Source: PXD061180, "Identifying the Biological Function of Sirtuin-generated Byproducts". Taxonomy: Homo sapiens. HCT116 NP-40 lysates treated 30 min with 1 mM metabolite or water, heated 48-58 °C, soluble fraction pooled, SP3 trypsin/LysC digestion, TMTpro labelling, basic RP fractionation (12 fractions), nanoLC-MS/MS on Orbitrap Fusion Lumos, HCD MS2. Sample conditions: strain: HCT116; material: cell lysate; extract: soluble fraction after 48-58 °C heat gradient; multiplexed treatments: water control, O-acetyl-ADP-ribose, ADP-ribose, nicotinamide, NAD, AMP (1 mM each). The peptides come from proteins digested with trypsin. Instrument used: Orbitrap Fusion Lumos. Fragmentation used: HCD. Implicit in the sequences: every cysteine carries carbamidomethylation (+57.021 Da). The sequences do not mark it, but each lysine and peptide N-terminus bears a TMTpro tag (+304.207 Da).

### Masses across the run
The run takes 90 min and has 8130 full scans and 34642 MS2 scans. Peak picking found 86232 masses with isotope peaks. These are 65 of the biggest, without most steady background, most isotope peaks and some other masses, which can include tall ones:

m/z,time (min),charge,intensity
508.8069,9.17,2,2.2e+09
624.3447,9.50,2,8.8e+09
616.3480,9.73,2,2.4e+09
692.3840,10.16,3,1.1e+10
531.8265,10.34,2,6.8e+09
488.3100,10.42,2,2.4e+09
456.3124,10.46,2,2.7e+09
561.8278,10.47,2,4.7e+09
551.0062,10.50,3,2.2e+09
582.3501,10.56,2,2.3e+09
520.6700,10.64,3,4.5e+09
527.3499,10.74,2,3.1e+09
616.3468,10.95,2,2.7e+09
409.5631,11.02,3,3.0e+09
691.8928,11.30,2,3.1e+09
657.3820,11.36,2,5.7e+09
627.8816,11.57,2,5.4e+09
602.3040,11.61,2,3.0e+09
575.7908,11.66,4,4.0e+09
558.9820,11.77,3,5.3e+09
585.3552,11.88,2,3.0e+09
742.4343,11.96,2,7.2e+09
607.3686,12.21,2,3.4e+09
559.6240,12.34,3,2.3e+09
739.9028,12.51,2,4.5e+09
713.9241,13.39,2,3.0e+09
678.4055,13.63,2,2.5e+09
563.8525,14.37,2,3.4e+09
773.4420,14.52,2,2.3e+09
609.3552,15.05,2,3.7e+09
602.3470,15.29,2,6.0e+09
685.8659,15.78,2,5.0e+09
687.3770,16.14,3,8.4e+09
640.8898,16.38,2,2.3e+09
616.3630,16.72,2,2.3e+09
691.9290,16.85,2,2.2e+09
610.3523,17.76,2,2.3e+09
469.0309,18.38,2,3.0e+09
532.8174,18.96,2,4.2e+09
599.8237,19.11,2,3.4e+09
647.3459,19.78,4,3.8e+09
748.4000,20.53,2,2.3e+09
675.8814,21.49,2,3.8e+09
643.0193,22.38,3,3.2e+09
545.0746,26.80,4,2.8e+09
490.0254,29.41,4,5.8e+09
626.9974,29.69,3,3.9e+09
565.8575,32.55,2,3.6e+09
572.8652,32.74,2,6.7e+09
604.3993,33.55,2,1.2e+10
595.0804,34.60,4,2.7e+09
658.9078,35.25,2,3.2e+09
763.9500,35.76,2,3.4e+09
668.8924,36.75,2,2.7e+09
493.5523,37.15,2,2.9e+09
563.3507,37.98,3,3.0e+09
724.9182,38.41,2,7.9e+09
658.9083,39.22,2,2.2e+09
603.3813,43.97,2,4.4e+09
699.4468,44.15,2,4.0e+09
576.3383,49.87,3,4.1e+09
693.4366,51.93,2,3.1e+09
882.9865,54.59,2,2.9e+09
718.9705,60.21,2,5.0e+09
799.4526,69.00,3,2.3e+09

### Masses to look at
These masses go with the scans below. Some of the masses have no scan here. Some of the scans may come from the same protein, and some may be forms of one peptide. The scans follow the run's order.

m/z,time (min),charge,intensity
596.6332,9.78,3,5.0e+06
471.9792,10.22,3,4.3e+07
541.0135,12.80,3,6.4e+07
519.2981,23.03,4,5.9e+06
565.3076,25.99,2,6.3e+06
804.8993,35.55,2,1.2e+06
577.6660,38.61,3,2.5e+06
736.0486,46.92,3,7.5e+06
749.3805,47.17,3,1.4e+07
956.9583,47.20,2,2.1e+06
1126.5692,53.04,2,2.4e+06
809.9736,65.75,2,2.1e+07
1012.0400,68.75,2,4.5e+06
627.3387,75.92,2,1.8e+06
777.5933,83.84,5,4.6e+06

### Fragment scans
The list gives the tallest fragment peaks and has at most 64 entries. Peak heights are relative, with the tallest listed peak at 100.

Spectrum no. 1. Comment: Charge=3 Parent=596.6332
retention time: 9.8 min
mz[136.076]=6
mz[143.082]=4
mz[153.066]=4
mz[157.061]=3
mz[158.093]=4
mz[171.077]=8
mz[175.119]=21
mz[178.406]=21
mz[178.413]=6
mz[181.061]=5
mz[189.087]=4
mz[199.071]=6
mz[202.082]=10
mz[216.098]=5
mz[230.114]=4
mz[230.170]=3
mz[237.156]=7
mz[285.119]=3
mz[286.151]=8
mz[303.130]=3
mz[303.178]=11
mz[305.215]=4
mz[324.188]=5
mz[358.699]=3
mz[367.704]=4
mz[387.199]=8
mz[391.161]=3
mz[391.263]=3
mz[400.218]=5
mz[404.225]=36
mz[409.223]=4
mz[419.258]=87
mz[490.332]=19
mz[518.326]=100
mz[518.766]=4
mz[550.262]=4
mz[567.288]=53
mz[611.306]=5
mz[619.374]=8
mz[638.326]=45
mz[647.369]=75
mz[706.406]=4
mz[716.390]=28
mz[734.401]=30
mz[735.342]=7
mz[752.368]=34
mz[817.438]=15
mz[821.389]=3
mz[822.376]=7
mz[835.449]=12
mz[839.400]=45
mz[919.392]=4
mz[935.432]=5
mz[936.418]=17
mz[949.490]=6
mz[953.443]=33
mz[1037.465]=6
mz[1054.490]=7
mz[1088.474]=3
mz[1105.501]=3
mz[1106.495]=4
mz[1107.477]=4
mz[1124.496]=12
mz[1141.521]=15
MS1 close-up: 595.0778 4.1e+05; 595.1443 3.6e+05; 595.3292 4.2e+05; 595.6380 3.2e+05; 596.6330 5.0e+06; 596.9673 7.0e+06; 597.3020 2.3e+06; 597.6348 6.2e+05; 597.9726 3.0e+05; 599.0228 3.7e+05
Explained peaks: 175.119 -> y1; 303.178 -> y2; 404.225 -> y3; 567.288 -> y4; 638.326 -> y5; 752.368 -> y6; 839.400 -> y7; 953.443 -> y8; 1054.490 -> y9; 1141.521 -> y10; 419.258 -> b1; 518.326 -> b2; 647.369 -> b3; 734.401 -> b4; 835.449 -> b5; 949.490 -> b6; 158.093 -> y1-NH3; 286.151 -> y2-NH3; 387.199 -> y3-NH3; 550.262 -> y4-NH3; 735.342 -> y6-NH3; 821.389 -> y7-H2O; 822.376 -> y7-NH3; 935.432 -> y8-H2O; 936.418 -> y8-NH3; 1037.465 -> y9-NH3; 1124.496 -> y10-NH3; 716.390 -> b4-H2O; 817.438 -> b5-H2O; 391.263 -> a1; 490.332 -> a2; 619.374 -> a3; 706.406 -> a4; 171.077 -> int. ST-H2O; 189.087 -> int. ST; 202.082 -> int. NS; 216.098 -> int. TN; 230.114 -> int. TQ; 285.119 -> int. STN-H2O; 303.130 -> int. STN; 136.076 -> Imm-Y; 305.215 -> whole tag
Possible peptides: {"NVESTNSNAYTQR": "99%"}
Source protein: Leucine zipper protein 1 (LUZP1, Q86V48)

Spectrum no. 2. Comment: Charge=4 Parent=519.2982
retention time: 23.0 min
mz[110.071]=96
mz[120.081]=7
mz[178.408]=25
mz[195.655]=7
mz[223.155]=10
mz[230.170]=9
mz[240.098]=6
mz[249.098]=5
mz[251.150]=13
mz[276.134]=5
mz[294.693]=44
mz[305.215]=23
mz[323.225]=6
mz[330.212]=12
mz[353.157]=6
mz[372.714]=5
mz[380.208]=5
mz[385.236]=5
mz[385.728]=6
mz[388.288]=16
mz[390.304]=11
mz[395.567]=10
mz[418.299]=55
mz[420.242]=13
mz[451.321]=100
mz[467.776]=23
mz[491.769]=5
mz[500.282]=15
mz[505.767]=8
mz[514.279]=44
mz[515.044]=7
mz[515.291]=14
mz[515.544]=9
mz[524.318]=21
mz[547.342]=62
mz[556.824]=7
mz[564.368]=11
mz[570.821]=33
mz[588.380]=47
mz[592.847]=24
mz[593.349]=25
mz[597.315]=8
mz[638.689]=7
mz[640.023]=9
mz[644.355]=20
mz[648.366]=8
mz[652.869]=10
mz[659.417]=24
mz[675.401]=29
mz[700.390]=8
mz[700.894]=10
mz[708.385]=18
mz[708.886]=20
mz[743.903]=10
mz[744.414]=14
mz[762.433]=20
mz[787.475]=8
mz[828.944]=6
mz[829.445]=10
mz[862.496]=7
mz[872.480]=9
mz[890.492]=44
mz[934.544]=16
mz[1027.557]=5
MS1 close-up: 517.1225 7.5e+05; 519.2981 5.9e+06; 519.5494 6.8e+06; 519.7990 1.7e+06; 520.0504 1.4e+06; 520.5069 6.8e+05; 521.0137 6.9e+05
Explained peaks: 451.321 -> y1; 588.380 -> y2; 294.693 -> y2^2; 659.417 -> y3; 330.212 -> y3^2; 787.475 -> y4; 934.544 -> y5; 467.776 -> y5^2; 524.318 -> y6^2; 592.847 -> y7^2; 395.567 -> y7^3; 700.390 -> y9^2; 828.944 -> y11^2; 418.299 -> b1; 547.342 -> b2; 675.401 -> b3; 762.433 -> b4; 890.492 -> b5; 1027.557 -> b6; 514.279 -> b6^2; 570.821 -> b7^2; 644.355 -> b8^2; 708.385 -> b9^2; 743.903 -> b10^2; 385.728 -> y4-NH3^2; 648.366 -> y8-NH3^2; 872.480 -> b5-H2O; 505.767 -> b6-NH3^2; 390.304 -> a1; 862.496 -> a5; 515.044 -> p-NH3^4; 223.155 -> int. HL-CO; 251.150 -> int. HL; 276.134 -> int. FQ; 353.157 -> int. SQH; 110.071 -> Imm-H; 120.081 -> Imm-F; 305.215 -> whole tag; 515.291 -> p-NH3^4 isotope; 515.544 -> p-NH3^4 2nd isotope; 593.349 -> y7^2 isotope; 700.894 -> y9^2 isotope; 708.886 -> b9^2 isotope; 829.445 -> y11^2 isotope
Possible peptides: {"IEQSQHLFQAHK": "99%"}
Source protein: Arfaptin-1 (ARFIP1, P53367)

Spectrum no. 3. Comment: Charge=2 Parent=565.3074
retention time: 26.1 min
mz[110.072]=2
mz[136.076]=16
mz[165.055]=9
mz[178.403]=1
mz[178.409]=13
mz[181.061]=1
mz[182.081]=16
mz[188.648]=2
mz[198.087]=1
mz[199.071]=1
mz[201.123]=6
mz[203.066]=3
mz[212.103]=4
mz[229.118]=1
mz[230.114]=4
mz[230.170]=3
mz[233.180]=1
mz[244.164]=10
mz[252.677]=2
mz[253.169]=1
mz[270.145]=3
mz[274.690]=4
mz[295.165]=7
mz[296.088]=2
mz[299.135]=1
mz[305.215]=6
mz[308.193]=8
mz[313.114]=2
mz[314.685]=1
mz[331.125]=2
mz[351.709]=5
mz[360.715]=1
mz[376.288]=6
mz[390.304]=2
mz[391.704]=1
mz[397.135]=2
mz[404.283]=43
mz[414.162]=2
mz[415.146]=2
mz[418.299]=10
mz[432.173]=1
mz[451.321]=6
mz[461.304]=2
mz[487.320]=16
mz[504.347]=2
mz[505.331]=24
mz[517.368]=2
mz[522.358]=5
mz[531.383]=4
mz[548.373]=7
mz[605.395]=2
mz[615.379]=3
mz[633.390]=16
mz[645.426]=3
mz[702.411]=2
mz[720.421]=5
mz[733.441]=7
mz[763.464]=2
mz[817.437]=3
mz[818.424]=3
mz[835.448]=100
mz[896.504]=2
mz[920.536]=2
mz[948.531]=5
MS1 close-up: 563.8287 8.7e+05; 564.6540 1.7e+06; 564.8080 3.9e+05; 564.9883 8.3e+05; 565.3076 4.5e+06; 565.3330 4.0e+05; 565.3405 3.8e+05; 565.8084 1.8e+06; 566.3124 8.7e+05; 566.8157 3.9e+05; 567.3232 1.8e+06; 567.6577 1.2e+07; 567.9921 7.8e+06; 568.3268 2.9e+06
Explained peaks: 182.081 -> y1; 295.165 -> y2; 404.283 -> b1; 505.331 -> b2; 633.390 -> b3; 720.421 -> b4; 835.448 -> b5; 948.531 -> b6; 487.320 -> b2-H2O; 615.379 -> b3-H2O; 702.411 -> b4-H2O; 817.437 -> b5-H2O; 818.424 -> b5-NH3; 376.288 -> a1; 605.395 -> a3; 920.536 -> a6; 201.123 -> int. DL-CO; 203.066 -> int. SD; 212.103 -> int. TQ-H2O; 229.118 -> int. DL; 230.114 -> int. TQ; 313.114 -> int. QSD-H2O; 331.125 -> int. QSD; 432.173 -> int. TQSD; 136.076 -> Imm-Y; 305.215 -> whole tag
Possible peptides: {"VTQSDLY": "99%"}
Source protein: Tumor protein D54 (TPD52L2, O43399)

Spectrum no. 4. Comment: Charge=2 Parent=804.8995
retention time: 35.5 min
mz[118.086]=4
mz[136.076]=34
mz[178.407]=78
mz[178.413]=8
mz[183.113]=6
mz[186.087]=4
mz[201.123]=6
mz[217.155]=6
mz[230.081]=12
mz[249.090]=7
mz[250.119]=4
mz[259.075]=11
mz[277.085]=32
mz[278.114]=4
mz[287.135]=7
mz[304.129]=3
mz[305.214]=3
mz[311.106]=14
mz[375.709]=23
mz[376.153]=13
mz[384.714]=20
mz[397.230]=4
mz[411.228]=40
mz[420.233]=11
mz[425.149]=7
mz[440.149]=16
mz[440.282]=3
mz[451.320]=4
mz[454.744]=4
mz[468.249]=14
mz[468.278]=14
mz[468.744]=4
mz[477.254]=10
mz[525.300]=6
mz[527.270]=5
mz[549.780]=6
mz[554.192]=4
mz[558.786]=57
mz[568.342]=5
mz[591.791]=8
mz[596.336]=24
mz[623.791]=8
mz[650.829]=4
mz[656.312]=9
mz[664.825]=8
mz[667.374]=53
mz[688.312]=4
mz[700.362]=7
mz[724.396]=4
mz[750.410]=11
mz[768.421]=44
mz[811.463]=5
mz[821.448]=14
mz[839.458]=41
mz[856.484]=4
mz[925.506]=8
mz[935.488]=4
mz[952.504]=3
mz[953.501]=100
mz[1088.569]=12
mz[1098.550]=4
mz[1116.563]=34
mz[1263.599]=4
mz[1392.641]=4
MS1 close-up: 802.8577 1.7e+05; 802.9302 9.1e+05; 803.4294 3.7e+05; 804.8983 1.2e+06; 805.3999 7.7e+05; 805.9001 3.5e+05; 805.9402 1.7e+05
Explained peaks: 118.086 -> y1; 217.155 -> y2; 468.278 -> b1; 525.300 -> b2; 596.336 -> b3; 667.374 -> b4; 768.421 -> b5; 839.458 -> b6; 953.501 -> b7; 1116.563 -> b8; 1263.599 -> b9; 1392.641 -> b10; 750.410 -> b5-H2O; 821.448 -> b6-H2O; 935.488 -> b7-H2O; 1098.550 -> b8-H2O; 440.282 -> a1; 568.342 -> a3; 811.463 -> a6; 925.506 -> a7; 1088.569 -> a8; 186.087 -> int. AN; 249.090 -> int. M[+15.9949]E-CO; 250.119 -> int. NY-CO; 259.075 -> int. M[+15.9949]E-H2O; 277.085 -> int. M[+15.9949]E; 278.114 -> int. NY; 287.135 -> int. TAN; 311.106 -> int. YM[+15.9949]; 376.153 -> int. M[+15.9949]EV; 425.149 -> int. NYM[+15.9949]; 440.149 -> int. YM[+15.9949]E; 554.192 -> int. NYM[+15.9949]E; 136.076 -> Imm-Y; 305.214 -> whole tag
Possible peptides: {"YGAATANYM[+15.9949]EVV": "99%"}
Source protein: Glycerol-3-phosphate dehydrogenase, mitochondrial (GPD2, P43304)

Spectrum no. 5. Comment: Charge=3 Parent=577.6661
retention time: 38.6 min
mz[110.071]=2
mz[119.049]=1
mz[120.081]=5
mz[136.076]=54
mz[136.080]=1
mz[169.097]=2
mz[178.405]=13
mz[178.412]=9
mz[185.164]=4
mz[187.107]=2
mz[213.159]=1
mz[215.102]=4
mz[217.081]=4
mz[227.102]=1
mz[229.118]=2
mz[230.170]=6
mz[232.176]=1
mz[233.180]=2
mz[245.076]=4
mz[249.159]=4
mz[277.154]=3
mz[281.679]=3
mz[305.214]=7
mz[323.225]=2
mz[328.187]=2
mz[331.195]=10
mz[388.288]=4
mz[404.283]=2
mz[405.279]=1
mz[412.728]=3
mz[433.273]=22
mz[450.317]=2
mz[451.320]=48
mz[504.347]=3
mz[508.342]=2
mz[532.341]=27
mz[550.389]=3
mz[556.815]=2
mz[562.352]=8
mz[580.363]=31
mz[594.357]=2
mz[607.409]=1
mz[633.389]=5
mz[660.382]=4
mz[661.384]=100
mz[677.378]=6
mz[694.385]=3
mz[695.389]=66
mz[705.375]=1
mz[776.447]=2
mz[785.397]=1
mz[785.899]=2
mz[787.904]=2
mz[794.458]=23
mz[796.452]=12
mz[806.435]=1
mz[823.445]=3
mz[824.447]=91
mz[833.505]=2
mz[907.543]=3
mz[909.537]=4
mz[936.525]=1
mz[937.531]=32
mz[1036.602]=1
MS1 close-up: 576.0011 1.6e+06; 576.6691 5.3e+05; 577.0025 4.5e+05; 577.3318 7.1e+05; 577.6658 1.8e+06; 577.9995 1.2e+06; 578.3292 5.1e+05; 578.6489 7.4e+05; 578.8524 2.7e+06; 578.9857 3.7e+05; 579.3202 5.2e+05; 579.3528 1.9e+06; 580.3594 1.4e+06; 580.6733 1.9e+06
Explained peaks: 451.320 -> y1; 580.363 -> y2; 695.389 -> y3; 794.458 -> y4; 907.543 -> y5; 433.273 -> b1; 532.341 -> b2; 661.384 -> b3; 824.447 -> b4; 937.531 -> b5; 1036.602 -> b6; 562.352 -> y2-H2O; 281.679 -> y2-H2O^2; 677.378 -> y3-H2O; 776.447 -> y4-H2O; 806.435 -> b4-H2O; 405.279 -> a1; 504.347 -> a2; 633.389 -> a3; 796.452 -> a4; 909.537 -> a5; 185.164 -> int. LV-CO; 187.107 -> int. VN[+0.9840]-CO; 213.159 -> int. LV; 215.102 -> int. VN[+0.9840]; 217.081 -> int. N[+0.9840]E-CO; 229.118 -> int. VE; 245.076 -> int. N[+0.9840]E; 249.159 -> int. YL-CO; 277.154 -> int. YL; 328.187 -> int. LVN[+0.9840]; 136.076 -> Imm-Y; 305.214 -> whole tag
Possible peptides: {"QVEYLVN[+0.9840]EK": "99%"}
Source protein: Aspartate aminotransferase, cytoplasmic (GOT1, P17174)

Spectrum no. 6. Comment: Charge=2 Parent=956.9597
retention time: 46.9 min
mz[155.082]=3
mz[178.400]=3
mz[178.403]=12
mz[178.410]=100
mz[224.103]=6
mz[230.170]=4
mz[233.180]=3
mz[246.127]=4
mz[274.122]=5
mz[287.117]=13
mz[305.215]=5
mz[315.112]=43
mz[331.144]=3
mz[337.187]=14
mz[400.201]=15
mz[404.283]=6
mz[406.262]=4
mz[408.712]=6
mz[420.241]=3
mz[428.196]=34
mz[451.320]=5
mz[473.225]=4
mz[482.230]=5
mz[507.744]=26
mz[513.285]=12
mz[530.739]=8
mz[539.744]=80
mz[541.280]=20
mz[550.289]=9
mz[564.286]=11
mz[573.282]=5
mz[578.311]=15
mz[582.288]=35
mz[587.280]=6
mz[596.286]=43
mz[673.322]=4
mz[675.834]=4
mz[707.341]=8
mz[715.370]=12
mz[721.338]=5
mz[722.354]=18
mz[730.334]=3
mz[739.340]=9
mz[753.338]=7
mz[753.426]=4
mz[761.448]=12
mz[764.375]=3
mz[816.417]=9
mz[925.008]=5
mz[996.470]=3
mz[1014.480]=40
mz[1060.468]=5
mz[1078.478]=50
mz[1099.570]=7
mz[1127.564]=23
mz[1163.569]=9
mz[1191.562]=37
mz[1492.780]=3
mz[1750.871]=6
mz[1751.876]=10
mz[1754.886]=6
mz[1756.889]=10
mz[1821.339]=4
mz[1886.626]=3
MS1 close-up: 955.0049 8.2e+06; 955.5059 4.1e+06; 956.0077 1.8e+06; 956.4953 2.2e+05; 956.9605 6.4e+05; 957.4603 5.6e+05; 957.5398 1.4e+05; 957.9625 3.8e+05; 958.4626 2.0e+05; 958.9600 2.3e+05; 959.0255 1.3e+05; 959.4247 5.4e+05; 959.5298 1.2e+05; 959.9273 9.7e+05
Explained peaks: 722.354 -> y6; 406.262 -> b1; 578.311 -> b3; 715.370 -> b4; 816.417 -> b5; 1078.478 -> b7; 539.744 -> b7^2; 1191.562 -> b8; 596.286 -> b8^2; 673.322 -> b10^2; 753.338 -> b11^2; 1014.480 -> b7-CH4SO; 1060.468 -> b7-H2O; 530.739 -> b7-H2O^2; 1127.564 -> b8-CH4SO; 587.280 -> b8-H2O^2; 1163.569 -> a8; 315.112 -> int. PGC; 331.144 -> int. GCL; 428.196 -> int. IPGC; 541.280 -> int. PGCLL; 305.215 -> whole tag
Possible peptides: {"TGDHTM[+15.9949]DIPGCLLY": "99%"}
Source protein: Queuine tRNA-ribosyltransferase accessory subunit 2 (QTRT2, Q9H974)

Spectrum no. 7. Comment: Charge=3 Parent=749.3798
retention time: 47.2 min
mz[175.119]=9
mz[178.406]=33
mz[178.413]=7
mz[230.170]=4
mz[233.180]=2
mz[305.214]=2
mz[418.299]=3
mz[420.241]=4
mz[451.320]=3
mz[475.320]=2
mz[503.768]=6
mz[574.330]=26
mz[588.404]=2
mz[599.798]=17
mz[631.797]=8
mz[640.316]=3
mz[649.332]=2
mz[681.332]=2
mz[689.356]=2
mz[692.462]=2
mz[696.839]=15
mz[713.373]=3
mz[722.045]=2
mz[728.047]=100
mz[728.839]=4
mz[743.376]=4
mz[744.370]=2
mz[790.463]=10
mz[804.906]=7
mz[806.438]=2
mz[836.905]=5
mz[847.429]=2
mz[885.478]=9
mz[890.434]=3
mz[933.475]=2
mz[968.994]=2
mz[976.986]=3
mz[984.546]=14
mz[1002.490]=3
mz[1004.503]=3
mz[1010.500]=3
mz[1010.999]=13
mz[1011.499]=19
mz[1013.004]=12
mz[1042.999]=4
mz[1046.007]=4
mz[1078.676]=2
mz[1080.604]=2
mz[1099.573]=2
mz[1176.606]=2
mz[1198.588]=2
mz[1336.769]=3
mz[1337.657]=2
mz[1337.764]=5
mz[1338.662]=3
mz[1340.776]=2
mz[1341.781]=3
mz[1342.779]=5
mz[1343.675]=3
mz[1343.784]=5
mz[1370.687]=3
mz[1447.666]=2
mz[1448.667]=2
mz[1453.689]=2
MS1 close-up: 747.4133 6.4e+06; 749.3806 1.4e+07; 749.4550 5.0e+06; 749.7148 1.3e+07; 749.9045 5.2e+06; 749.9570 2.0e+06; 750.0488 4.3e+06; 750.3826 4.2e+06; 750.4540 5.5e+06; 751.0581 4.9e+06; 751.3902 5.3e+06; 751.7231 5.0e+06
Explained peaks: 175.119 -> y1; 574.330 -> y6; 689.356 -> y7; 885.478 -> y9; 984.546 -> y10; 728.839 -> y14^2; 475.320 -> b2; 588.404 -> b3; 790.463 -> b5; 696.839 -> y14-CH4SO^2; 1198.588 -> b9-CH4SO; 728.047 -> p-CH4SO^3; 743.376 -> p-H2O^3; 305.214 -> whole tag
Possible peptides: {"GLLSDSM[+15.9949]TDVPVDTGVAAR plus a sodium ion in place of a proton (+21.982 Da), site not determined": "40%", "none of these": "60%"}
Source protein: Tumor protein D54 (TPD52L2, O43399), if the peptide is right

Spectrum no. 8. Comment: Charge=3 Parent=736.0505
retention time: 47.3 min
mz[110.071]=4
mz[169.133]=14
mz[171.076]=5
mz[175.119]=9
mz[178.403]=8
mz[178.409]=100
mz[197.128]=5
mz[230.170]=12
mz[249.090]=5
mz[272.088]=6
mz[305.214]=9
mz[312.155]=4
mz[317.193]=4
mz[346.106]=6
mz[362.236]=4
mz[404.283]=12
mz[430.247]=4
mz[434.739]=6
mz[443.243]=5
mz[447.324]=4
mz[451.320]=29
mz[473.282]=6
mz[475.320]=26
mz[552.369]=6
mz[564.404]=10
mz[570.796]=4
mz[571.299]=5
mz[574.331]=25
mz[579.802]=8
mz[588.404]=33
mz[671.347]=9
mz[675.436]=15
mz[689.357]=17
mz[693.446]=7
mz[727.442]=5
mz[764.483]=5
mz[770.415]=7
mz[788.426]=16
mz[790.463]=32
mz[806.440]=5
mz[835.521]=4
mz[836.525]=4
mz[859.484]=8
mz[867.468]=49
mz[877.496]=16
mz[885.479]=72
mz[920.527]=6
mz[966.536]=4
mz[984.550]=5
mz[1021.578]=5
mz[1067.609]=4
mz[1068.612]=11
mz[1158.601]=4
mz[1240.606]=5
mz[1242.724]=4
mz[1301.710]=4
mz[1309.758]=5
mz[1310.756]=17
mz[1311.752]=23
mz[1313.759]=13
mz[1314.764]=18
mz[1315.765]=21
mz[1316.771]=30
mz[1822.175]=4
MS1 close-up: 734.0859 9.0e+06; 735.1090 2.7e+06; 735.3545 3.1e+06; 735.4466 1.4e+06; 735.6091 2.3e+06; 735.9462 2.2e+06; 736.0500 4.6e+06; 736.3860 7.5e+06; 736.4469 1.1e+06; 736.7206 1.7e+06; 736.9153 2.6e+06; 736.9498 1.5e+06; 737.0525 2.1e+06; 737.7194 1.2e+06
Explained peaks: 175.119 -> y1; 317.193 -> y3; 473.282 -> y5; 574.331 -> y6; 689.357 -> y7; 788.426 -> y8; 885.479 -> y9; 443.243 -> y9^2; 984.550 -> y10; 362.236 -> b1; 475.320 -> b2; 588.404 -> b3; 675.436 -> b4; 790.463 -> b5; 877.496 -> b6; 671.347 -> y7-H2O; 770.415 -> y8-H2O; 867.468 -> y9-H2O; 966.536 -> y10-H2O; 859.484 -> b6-H2O; 1158.601 -> b9-CH4SO; 447.324 -> a2; 169.133 -> int. VP-CO; 197.128 -> int. VP; 312.155 -> int. DVP; 346.106 -> int. M[+15.9949]T[-18.0106]D; 305.214 -> whole tag
Possible peptides: {"GLLSDSM[+15.9949]T[-18.0106]DVPVDTGVAAR": "40%", "GLLSDSM[+15.9949]TD[-18.0106]VPVDTGVAAR": "40%", "GLLSDS[-18.0106]M[+15.9949]TDVPVDTGVAAR": "10%", "none of these": "10%"}
Localization is not certain.
Source protein: Tumor protein D54 (TPD52L2, O43399)

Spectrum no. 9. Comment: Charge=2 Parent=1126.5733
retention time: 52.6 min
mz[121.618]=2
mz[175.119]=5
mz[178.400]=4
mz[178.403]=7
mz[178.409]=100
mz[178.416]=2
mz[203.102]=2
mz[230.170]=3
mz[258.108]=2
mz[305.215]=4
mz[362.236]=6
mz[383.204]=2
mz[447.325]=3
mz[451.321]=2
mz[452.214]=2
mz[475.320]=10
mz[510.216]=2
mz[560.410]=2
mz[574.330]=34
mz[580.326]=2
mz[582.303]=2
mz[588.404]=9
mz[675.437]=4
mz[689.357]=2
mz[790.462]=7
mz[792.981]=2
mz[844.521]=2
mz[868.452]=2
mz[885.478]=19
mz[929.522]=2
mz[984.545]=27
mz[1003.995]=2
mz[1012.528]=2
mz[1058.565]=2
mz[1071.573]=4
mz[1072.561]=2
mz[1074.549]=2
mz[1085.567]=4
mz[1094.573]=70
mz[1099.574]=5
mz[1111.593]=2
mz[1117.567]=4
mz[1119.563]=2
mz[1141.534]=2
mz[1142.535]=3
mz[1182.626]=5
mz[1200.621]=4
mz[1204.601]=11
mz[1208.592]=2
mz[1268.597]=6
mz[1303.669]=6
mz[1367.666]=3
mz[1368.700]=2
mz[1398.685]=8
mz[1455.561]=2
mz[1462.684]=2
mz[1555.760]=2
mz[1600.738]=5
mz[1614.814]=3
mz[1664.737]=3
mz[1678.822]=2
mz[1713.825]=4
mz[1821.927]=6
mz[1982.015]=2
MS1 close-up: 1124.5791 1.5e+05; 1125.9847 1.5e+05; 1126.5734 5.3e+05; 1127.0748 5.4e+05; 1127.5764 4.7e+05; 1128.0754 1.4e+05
Explained peaks: 175.119 -> y1; 574.330 -> y6; 689.357 -> y7; 885.478 -> y9; 984.545 -> y10; 1099.574 -> y11; 1200.621 -> y12; 1462.684 -> y14; 1664.737 -> y16; 362.236 -> b1; 475.320 -> b2; 588.404 -> b3; 675.437 -> b4; 790.462 -> b5; 1268.597 -> b9; 1367.666 -> b10; 1678.822 -> b13; 868.452 -> y9-NH3; 1398.685 -> y14-CH4SO; 1600.738 -> y16-CH4SO; 1713.825 -> y17-CH4SO; 1204.601 -> b9-CH4SO; 1303.669 -> b10-CH4SO; 1614.814 -> b13-CH4SO; 447.325 -> a2; 560.410 -> a3; 1094.573 -> p-CH4SO^2; 1117.567 -> p-H2O^2; 305.215 -> whole tag
Possible peptides: {"GLLSDS[+27.9949]M[+15.9949]TDVPVDTGVAAR": "90%"}
Source protein: Tumor protein D54 (TPD52L2, O43399)

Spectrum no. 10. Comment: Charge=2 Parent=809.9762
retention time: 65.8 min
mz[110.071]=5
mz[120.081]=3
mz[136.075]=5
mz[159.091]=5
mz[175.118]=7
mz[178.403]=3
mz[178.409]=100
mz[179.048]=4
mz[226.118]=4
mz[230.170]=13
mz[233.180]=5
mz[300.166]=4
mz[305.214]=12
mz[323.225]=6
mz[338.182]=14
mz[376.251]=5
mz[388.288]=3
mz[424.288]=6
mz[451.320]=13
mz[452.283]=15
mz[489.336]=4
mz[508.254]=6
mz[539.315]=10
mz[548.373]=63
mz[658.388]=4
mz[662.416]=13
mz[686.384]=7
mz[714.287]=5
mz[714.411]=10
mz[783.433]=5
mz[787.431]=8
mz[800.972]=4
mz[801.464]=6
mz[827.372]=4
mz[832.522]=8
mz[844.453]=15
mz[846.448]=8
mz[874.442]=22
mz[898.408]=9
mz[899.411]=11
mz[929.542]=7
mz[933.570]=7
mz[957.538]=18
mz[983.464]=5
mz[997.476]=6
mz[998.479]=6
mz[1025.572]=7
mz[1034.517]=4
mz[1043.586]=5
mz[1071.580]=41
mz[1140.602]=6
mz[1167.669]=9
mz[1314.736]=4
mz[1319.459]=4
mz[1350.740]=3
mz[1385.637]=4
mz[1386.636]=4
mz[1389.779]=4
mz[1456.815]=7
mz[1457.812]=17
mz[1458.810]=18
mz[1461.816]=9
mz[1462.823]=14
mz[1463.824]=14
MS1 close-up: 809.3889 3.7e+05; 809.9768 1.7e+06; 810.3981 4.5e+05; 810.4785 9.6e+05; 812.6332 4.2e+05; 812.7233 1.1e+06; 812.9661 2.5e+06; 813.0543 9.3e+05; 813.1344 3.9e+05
Explained peaks: 451.320 -> y1; 548.373 -> y2; 662.416 -> y3; 832.522 -> y5; 933.570 -> y6; 1167.669 -> y8; 452.283 -> b1; 539.315 -> b2; 686.384 -> b3; 787.431 -> b4; 844.453 -> b5; 957.538 -> b6; 1071.580 -> b7; 424.288 -> a1; 658.388 -> a3; 929.542 -> a6; 1043.586 -> a7; 800.972 -> p-H2O^2; 801.464 -> p-NH3^2; 120.081 -> Imm-F; 305.214 -> whole tag
Possible peptides: {"FSFTGLNPK": "99%"}
Source protein: Aspartate aminotransferase, cytoplasmic (GOT1, P17174)

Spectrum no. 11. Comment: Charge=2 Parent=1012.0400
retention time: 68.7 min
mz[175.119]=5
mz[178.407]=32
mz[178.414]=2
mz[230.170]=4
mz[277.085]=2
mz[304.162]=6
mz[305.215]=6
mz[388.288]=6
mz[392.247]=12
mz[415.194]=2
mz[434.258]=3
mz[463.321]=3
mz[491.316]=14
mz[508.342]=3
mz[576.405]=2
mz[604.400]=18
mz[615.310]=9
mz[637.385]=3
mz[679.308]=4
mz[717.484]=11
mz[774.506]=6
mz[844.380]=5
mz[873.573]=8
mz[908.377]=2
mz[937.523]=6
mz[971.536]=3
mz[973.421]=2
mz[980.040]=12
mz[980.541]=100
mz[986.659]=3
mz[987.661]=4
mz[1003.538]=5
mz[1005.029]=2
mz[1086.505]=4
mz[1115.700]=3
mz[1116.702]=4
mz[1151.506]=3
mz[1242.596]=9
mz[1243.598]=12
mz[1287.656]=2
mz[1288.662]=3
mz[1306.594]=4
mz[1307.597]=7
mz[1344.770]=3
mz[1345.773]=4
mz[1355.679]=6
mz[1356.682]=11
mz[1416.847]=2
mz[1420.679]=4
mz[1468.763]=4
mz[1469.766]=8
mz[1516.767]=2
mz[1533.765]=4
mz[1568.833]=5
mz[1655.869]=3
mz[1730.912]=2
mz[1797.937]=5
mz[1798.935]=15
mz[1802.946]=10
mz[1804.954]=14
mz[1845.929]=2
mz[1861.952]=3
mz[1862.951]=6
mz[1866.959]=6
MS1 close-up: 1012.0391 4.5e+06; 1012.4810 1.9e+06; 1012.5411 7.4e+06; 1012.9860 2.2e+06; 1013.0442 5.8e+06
Explained peaks: 175.119 -> y1; 304.162 -> y2; 679.308 -> y5; 908.377 -> y8; 1306.594 -> y12; 392.247 -> b1; 491.316 -> b2; 604.400 -> b3; 717.484 -> b4; 774.506 -> b5; 873.573 -> b6; 986.659 -> b7; 1115.700 -> b8; 1344.770 -> b11; 415.194 -> y3-H2O; 615.310 -> y5-CH4SO; 844.380 -> y8-CH4SO; 973.421 -> y9-CH4SO; 1086.505 -> y10-CH4SO; 1242.596 -> y12-CH4SO; 1355.679 -> y13-CH4SO; 1468.763 -> y14-CH4SO; 463.321 -> a2; 576.405 -> a3; 980.040 -> p-CH4SO^2; 305.215 -> whole tag; 987.661 -> b7 isotope; 1116.702 -> b8 isotope; 1243.598 -> y12-CH4SO isotope; 1345.773 -> b11 isotope
Possible peptides: {"SVIIGVIEGGDVM[+15.9949]EER": "99%"}
Source protein: Queuine tRNA-ribosyltransferase accessory subunit 2 (QTRT2, Q9H974)

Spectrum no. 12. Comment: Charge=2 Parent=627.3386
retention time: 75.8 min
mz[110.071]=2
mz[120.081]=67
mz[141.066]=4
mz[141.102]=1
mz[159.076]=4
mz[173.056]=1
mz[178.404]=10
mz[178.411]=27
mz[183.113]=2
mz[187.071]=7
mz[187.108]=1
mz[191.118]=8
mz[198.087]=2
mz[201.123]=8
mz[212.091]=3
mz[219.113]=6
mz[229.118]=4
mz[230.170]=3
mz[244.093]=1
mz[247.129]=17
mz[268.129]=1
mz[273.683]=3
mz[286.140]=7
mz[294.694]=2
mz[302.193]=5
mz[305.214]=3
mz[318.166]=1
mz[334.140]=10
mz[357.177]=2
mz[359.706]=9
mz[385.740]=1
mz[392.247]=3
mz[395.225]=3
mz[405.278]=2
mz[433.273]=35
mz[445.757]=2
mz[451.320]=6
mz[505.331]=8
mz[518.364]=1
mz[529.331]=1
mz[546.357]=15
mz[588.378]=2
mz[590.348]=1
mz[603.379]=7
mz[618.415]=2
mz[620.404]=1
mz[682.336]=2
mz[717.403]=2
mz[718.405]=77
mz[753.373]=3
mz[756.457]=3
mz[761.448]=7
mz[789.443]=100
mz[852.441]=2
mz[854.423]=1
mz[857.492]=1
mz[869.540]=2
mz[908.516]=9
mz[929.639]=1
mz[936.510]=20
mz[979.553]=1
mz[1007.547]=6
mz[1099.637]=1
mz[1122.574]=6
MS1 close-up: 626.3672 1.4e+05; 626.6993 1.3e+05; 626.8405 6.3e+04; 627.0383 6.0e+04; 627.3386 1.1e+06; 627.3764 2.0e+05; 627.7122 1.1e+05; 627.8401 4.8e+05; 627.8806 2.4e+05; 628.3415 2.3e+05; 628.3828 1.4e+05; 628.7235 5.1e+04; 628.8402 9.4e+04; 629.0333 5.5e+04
Explained peaks: 247.129 -> y2; 318.166 -> y3; 433.273 -> b1; 546.357 -> b2; 603.379 -> b3; 718.405 -> b4; 789.443 -> b5; 936.510 -> b6; 1007.547 -> b7; 1122.574 -> b8; 229.118 -> y2-H2O; 529.331 -> b2-NH3; 405.278 -> a1; 518.364 -> a2; 761.448 -> a5; 908.516 -> a6; 979.553 -> a7; 159.076 -> int. DA-CO; 173.056 -> int. GD; 187.071 -> int. DA; 191.118 -> int. AF-CO; 219.113 -> int. AF; 244.093 -> int. GDA; 286.140 -> int. LGD; 334.140 -> int. DAF; 357.177 -> int. LGDA; 120.081 -> Imm-F; 305.214 -> whole tag
Possible peptides: {"QLGDAFADL": "99%"}
Source protein: Arfaptin-1 (ARFIP1, P53367)

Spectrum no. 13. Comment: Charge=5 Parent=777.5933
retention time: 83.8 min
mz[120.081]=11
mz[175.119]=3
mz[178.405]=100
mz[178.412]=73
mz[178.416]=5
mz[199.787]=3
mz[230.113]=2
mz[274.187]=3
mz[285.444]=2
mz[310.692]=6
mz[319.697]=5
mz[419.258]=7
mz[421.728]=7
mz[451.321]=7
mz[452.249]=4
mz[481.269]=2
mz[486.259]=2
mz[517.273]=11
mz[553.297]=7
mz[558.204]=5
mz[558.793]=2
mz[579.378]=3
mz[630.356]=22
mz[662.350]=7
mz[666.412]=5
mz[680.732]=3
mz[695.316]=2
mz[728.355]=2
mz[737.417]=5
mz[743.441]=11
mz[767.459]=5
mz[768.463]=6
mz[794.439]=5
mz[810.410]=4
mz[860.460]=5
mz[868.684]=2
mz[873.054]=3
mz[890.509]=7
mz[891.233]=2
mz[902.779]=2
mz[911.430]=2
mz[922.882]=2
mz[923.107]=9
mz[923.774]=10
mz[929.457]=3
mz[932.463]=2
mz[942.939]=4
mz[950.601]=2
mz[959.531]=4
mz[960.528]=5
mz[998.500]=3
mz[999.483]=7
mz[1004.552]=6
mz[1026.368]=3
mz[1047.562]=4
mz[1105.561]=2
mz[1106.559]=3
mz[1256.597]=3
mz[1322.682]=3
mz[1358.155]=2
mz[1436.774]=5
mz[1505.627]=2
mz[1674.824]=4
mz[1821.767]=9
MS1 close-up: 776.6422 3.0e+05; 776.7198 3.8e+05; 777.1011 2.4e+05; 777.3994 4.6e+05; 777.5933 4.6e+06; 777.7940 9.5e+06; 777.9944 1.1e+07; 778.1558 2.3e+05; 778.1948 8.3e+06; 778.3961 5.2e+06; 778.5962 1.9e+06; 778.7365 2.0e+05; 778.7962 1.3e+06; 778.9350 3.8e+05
Explained peaks: 175.119 -> y1; 274.187 -> y2; 517.273 -> y4; 630.356 -> y5; 743.441 -> y6; 890.509 -> y7; 1004.552 -> y8; 1674.824 -> y14; 452.249 -> b1; 553.297 -> b2; 737.417 -> b4; 794.439 -> b5; 1105.561 -> b18^2; 923.107 -> b23^3; 1047.562 -> b8-CH4SO; 230.113 -> int. AGT; 558.204 -> int. PSEED; 120.081 -> Imm-F
Possible peptides: {"M[+15.9949]TIAGTTDTPTDVTHHPIPSEEDINFILNEVR": "90%"}
Source protein: Glycerol-3-phosphate dehydrogenase, mitochondrial (GPD2, P43304)

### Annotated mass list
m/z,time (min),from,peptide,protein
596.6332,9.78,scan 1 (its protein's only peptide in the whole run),NVESTNSNAYTQR,LUZP1 (rests on one peptide)
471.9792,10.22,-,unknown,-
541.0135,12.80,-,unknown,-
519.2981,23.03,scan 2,IEQSQHLFQAHK,ARFIP1
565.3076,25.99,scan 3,VTQSDLY,TPD52L2
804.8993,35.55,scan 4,YGAATANYM[+15.9949]EVV,GPD2
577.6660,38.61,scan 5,QVEYLVN[+0.9840]EK,GOT1
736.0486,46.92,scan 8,GLLSDSM[+15.9949]T[-18.0106]DVPVDTGVAAR (site uncertain),TPD52L2
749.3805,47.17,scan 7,"GLLSDSM[+15.9949]TDVPVDTGVAAR and a sodium ion in place of a proton (+21.982 Da), position not fixed by the fragments (only a guess)","TPD52L2, if the peptide is right"
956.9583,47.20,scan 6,TGDHTM[+15.9949]DIPGCLLY,QTRT2
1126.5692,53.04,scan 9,GLLSDS[+27.9949]M[+15.9949]TDVPVDTGVAAR,TPD52L2
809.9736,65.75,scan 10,FSFTGLNPK,GOT1
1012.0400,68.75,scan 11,SVIIGVIEGGDVM[+15.9949]EER,QTRT2
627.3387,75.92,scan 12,QLGDAFADL,ARFIP1
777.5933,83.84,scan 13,M[+15.9949]TIAGTTDTPTDVTHHPIPSEEDINFILNEVR,GPD2

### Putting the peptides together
- Scans 2 and 12: 2 peptides of Arfaptin-1 (ARFIP1, P53367). These scans cover residues 195-203 and 290-301 of its 373 residues.
- Scans 3, 8 and 9: 2 peptides of Tumor protein D54 (TPD52L2, O43399). These scans cover residues 16-34 and 120-126 of its 206 residues. Scan 7 may belong here too.
- Scans 4 and 13: 2 peptides of Glycerol-3-phosphate dehydrogenase, mitochondrial (GPD2, P43304). These scans cover residues 239-250 and 349-380 of its 727 residues.
- Scans 5 and 10: 2 peptides of Aspartate aminotransferase, cytoplasmic (GOT1, P17174). These scans cover residues 361-378 of its 413 residues.
- Scans 6 and 11: 2 peptides of Queuine tRNA-ribosyltransferase accessory subunit 2 (QTRT2, Q9H974). These scans cover residues 23-36 and 187-202 of its 415 residues.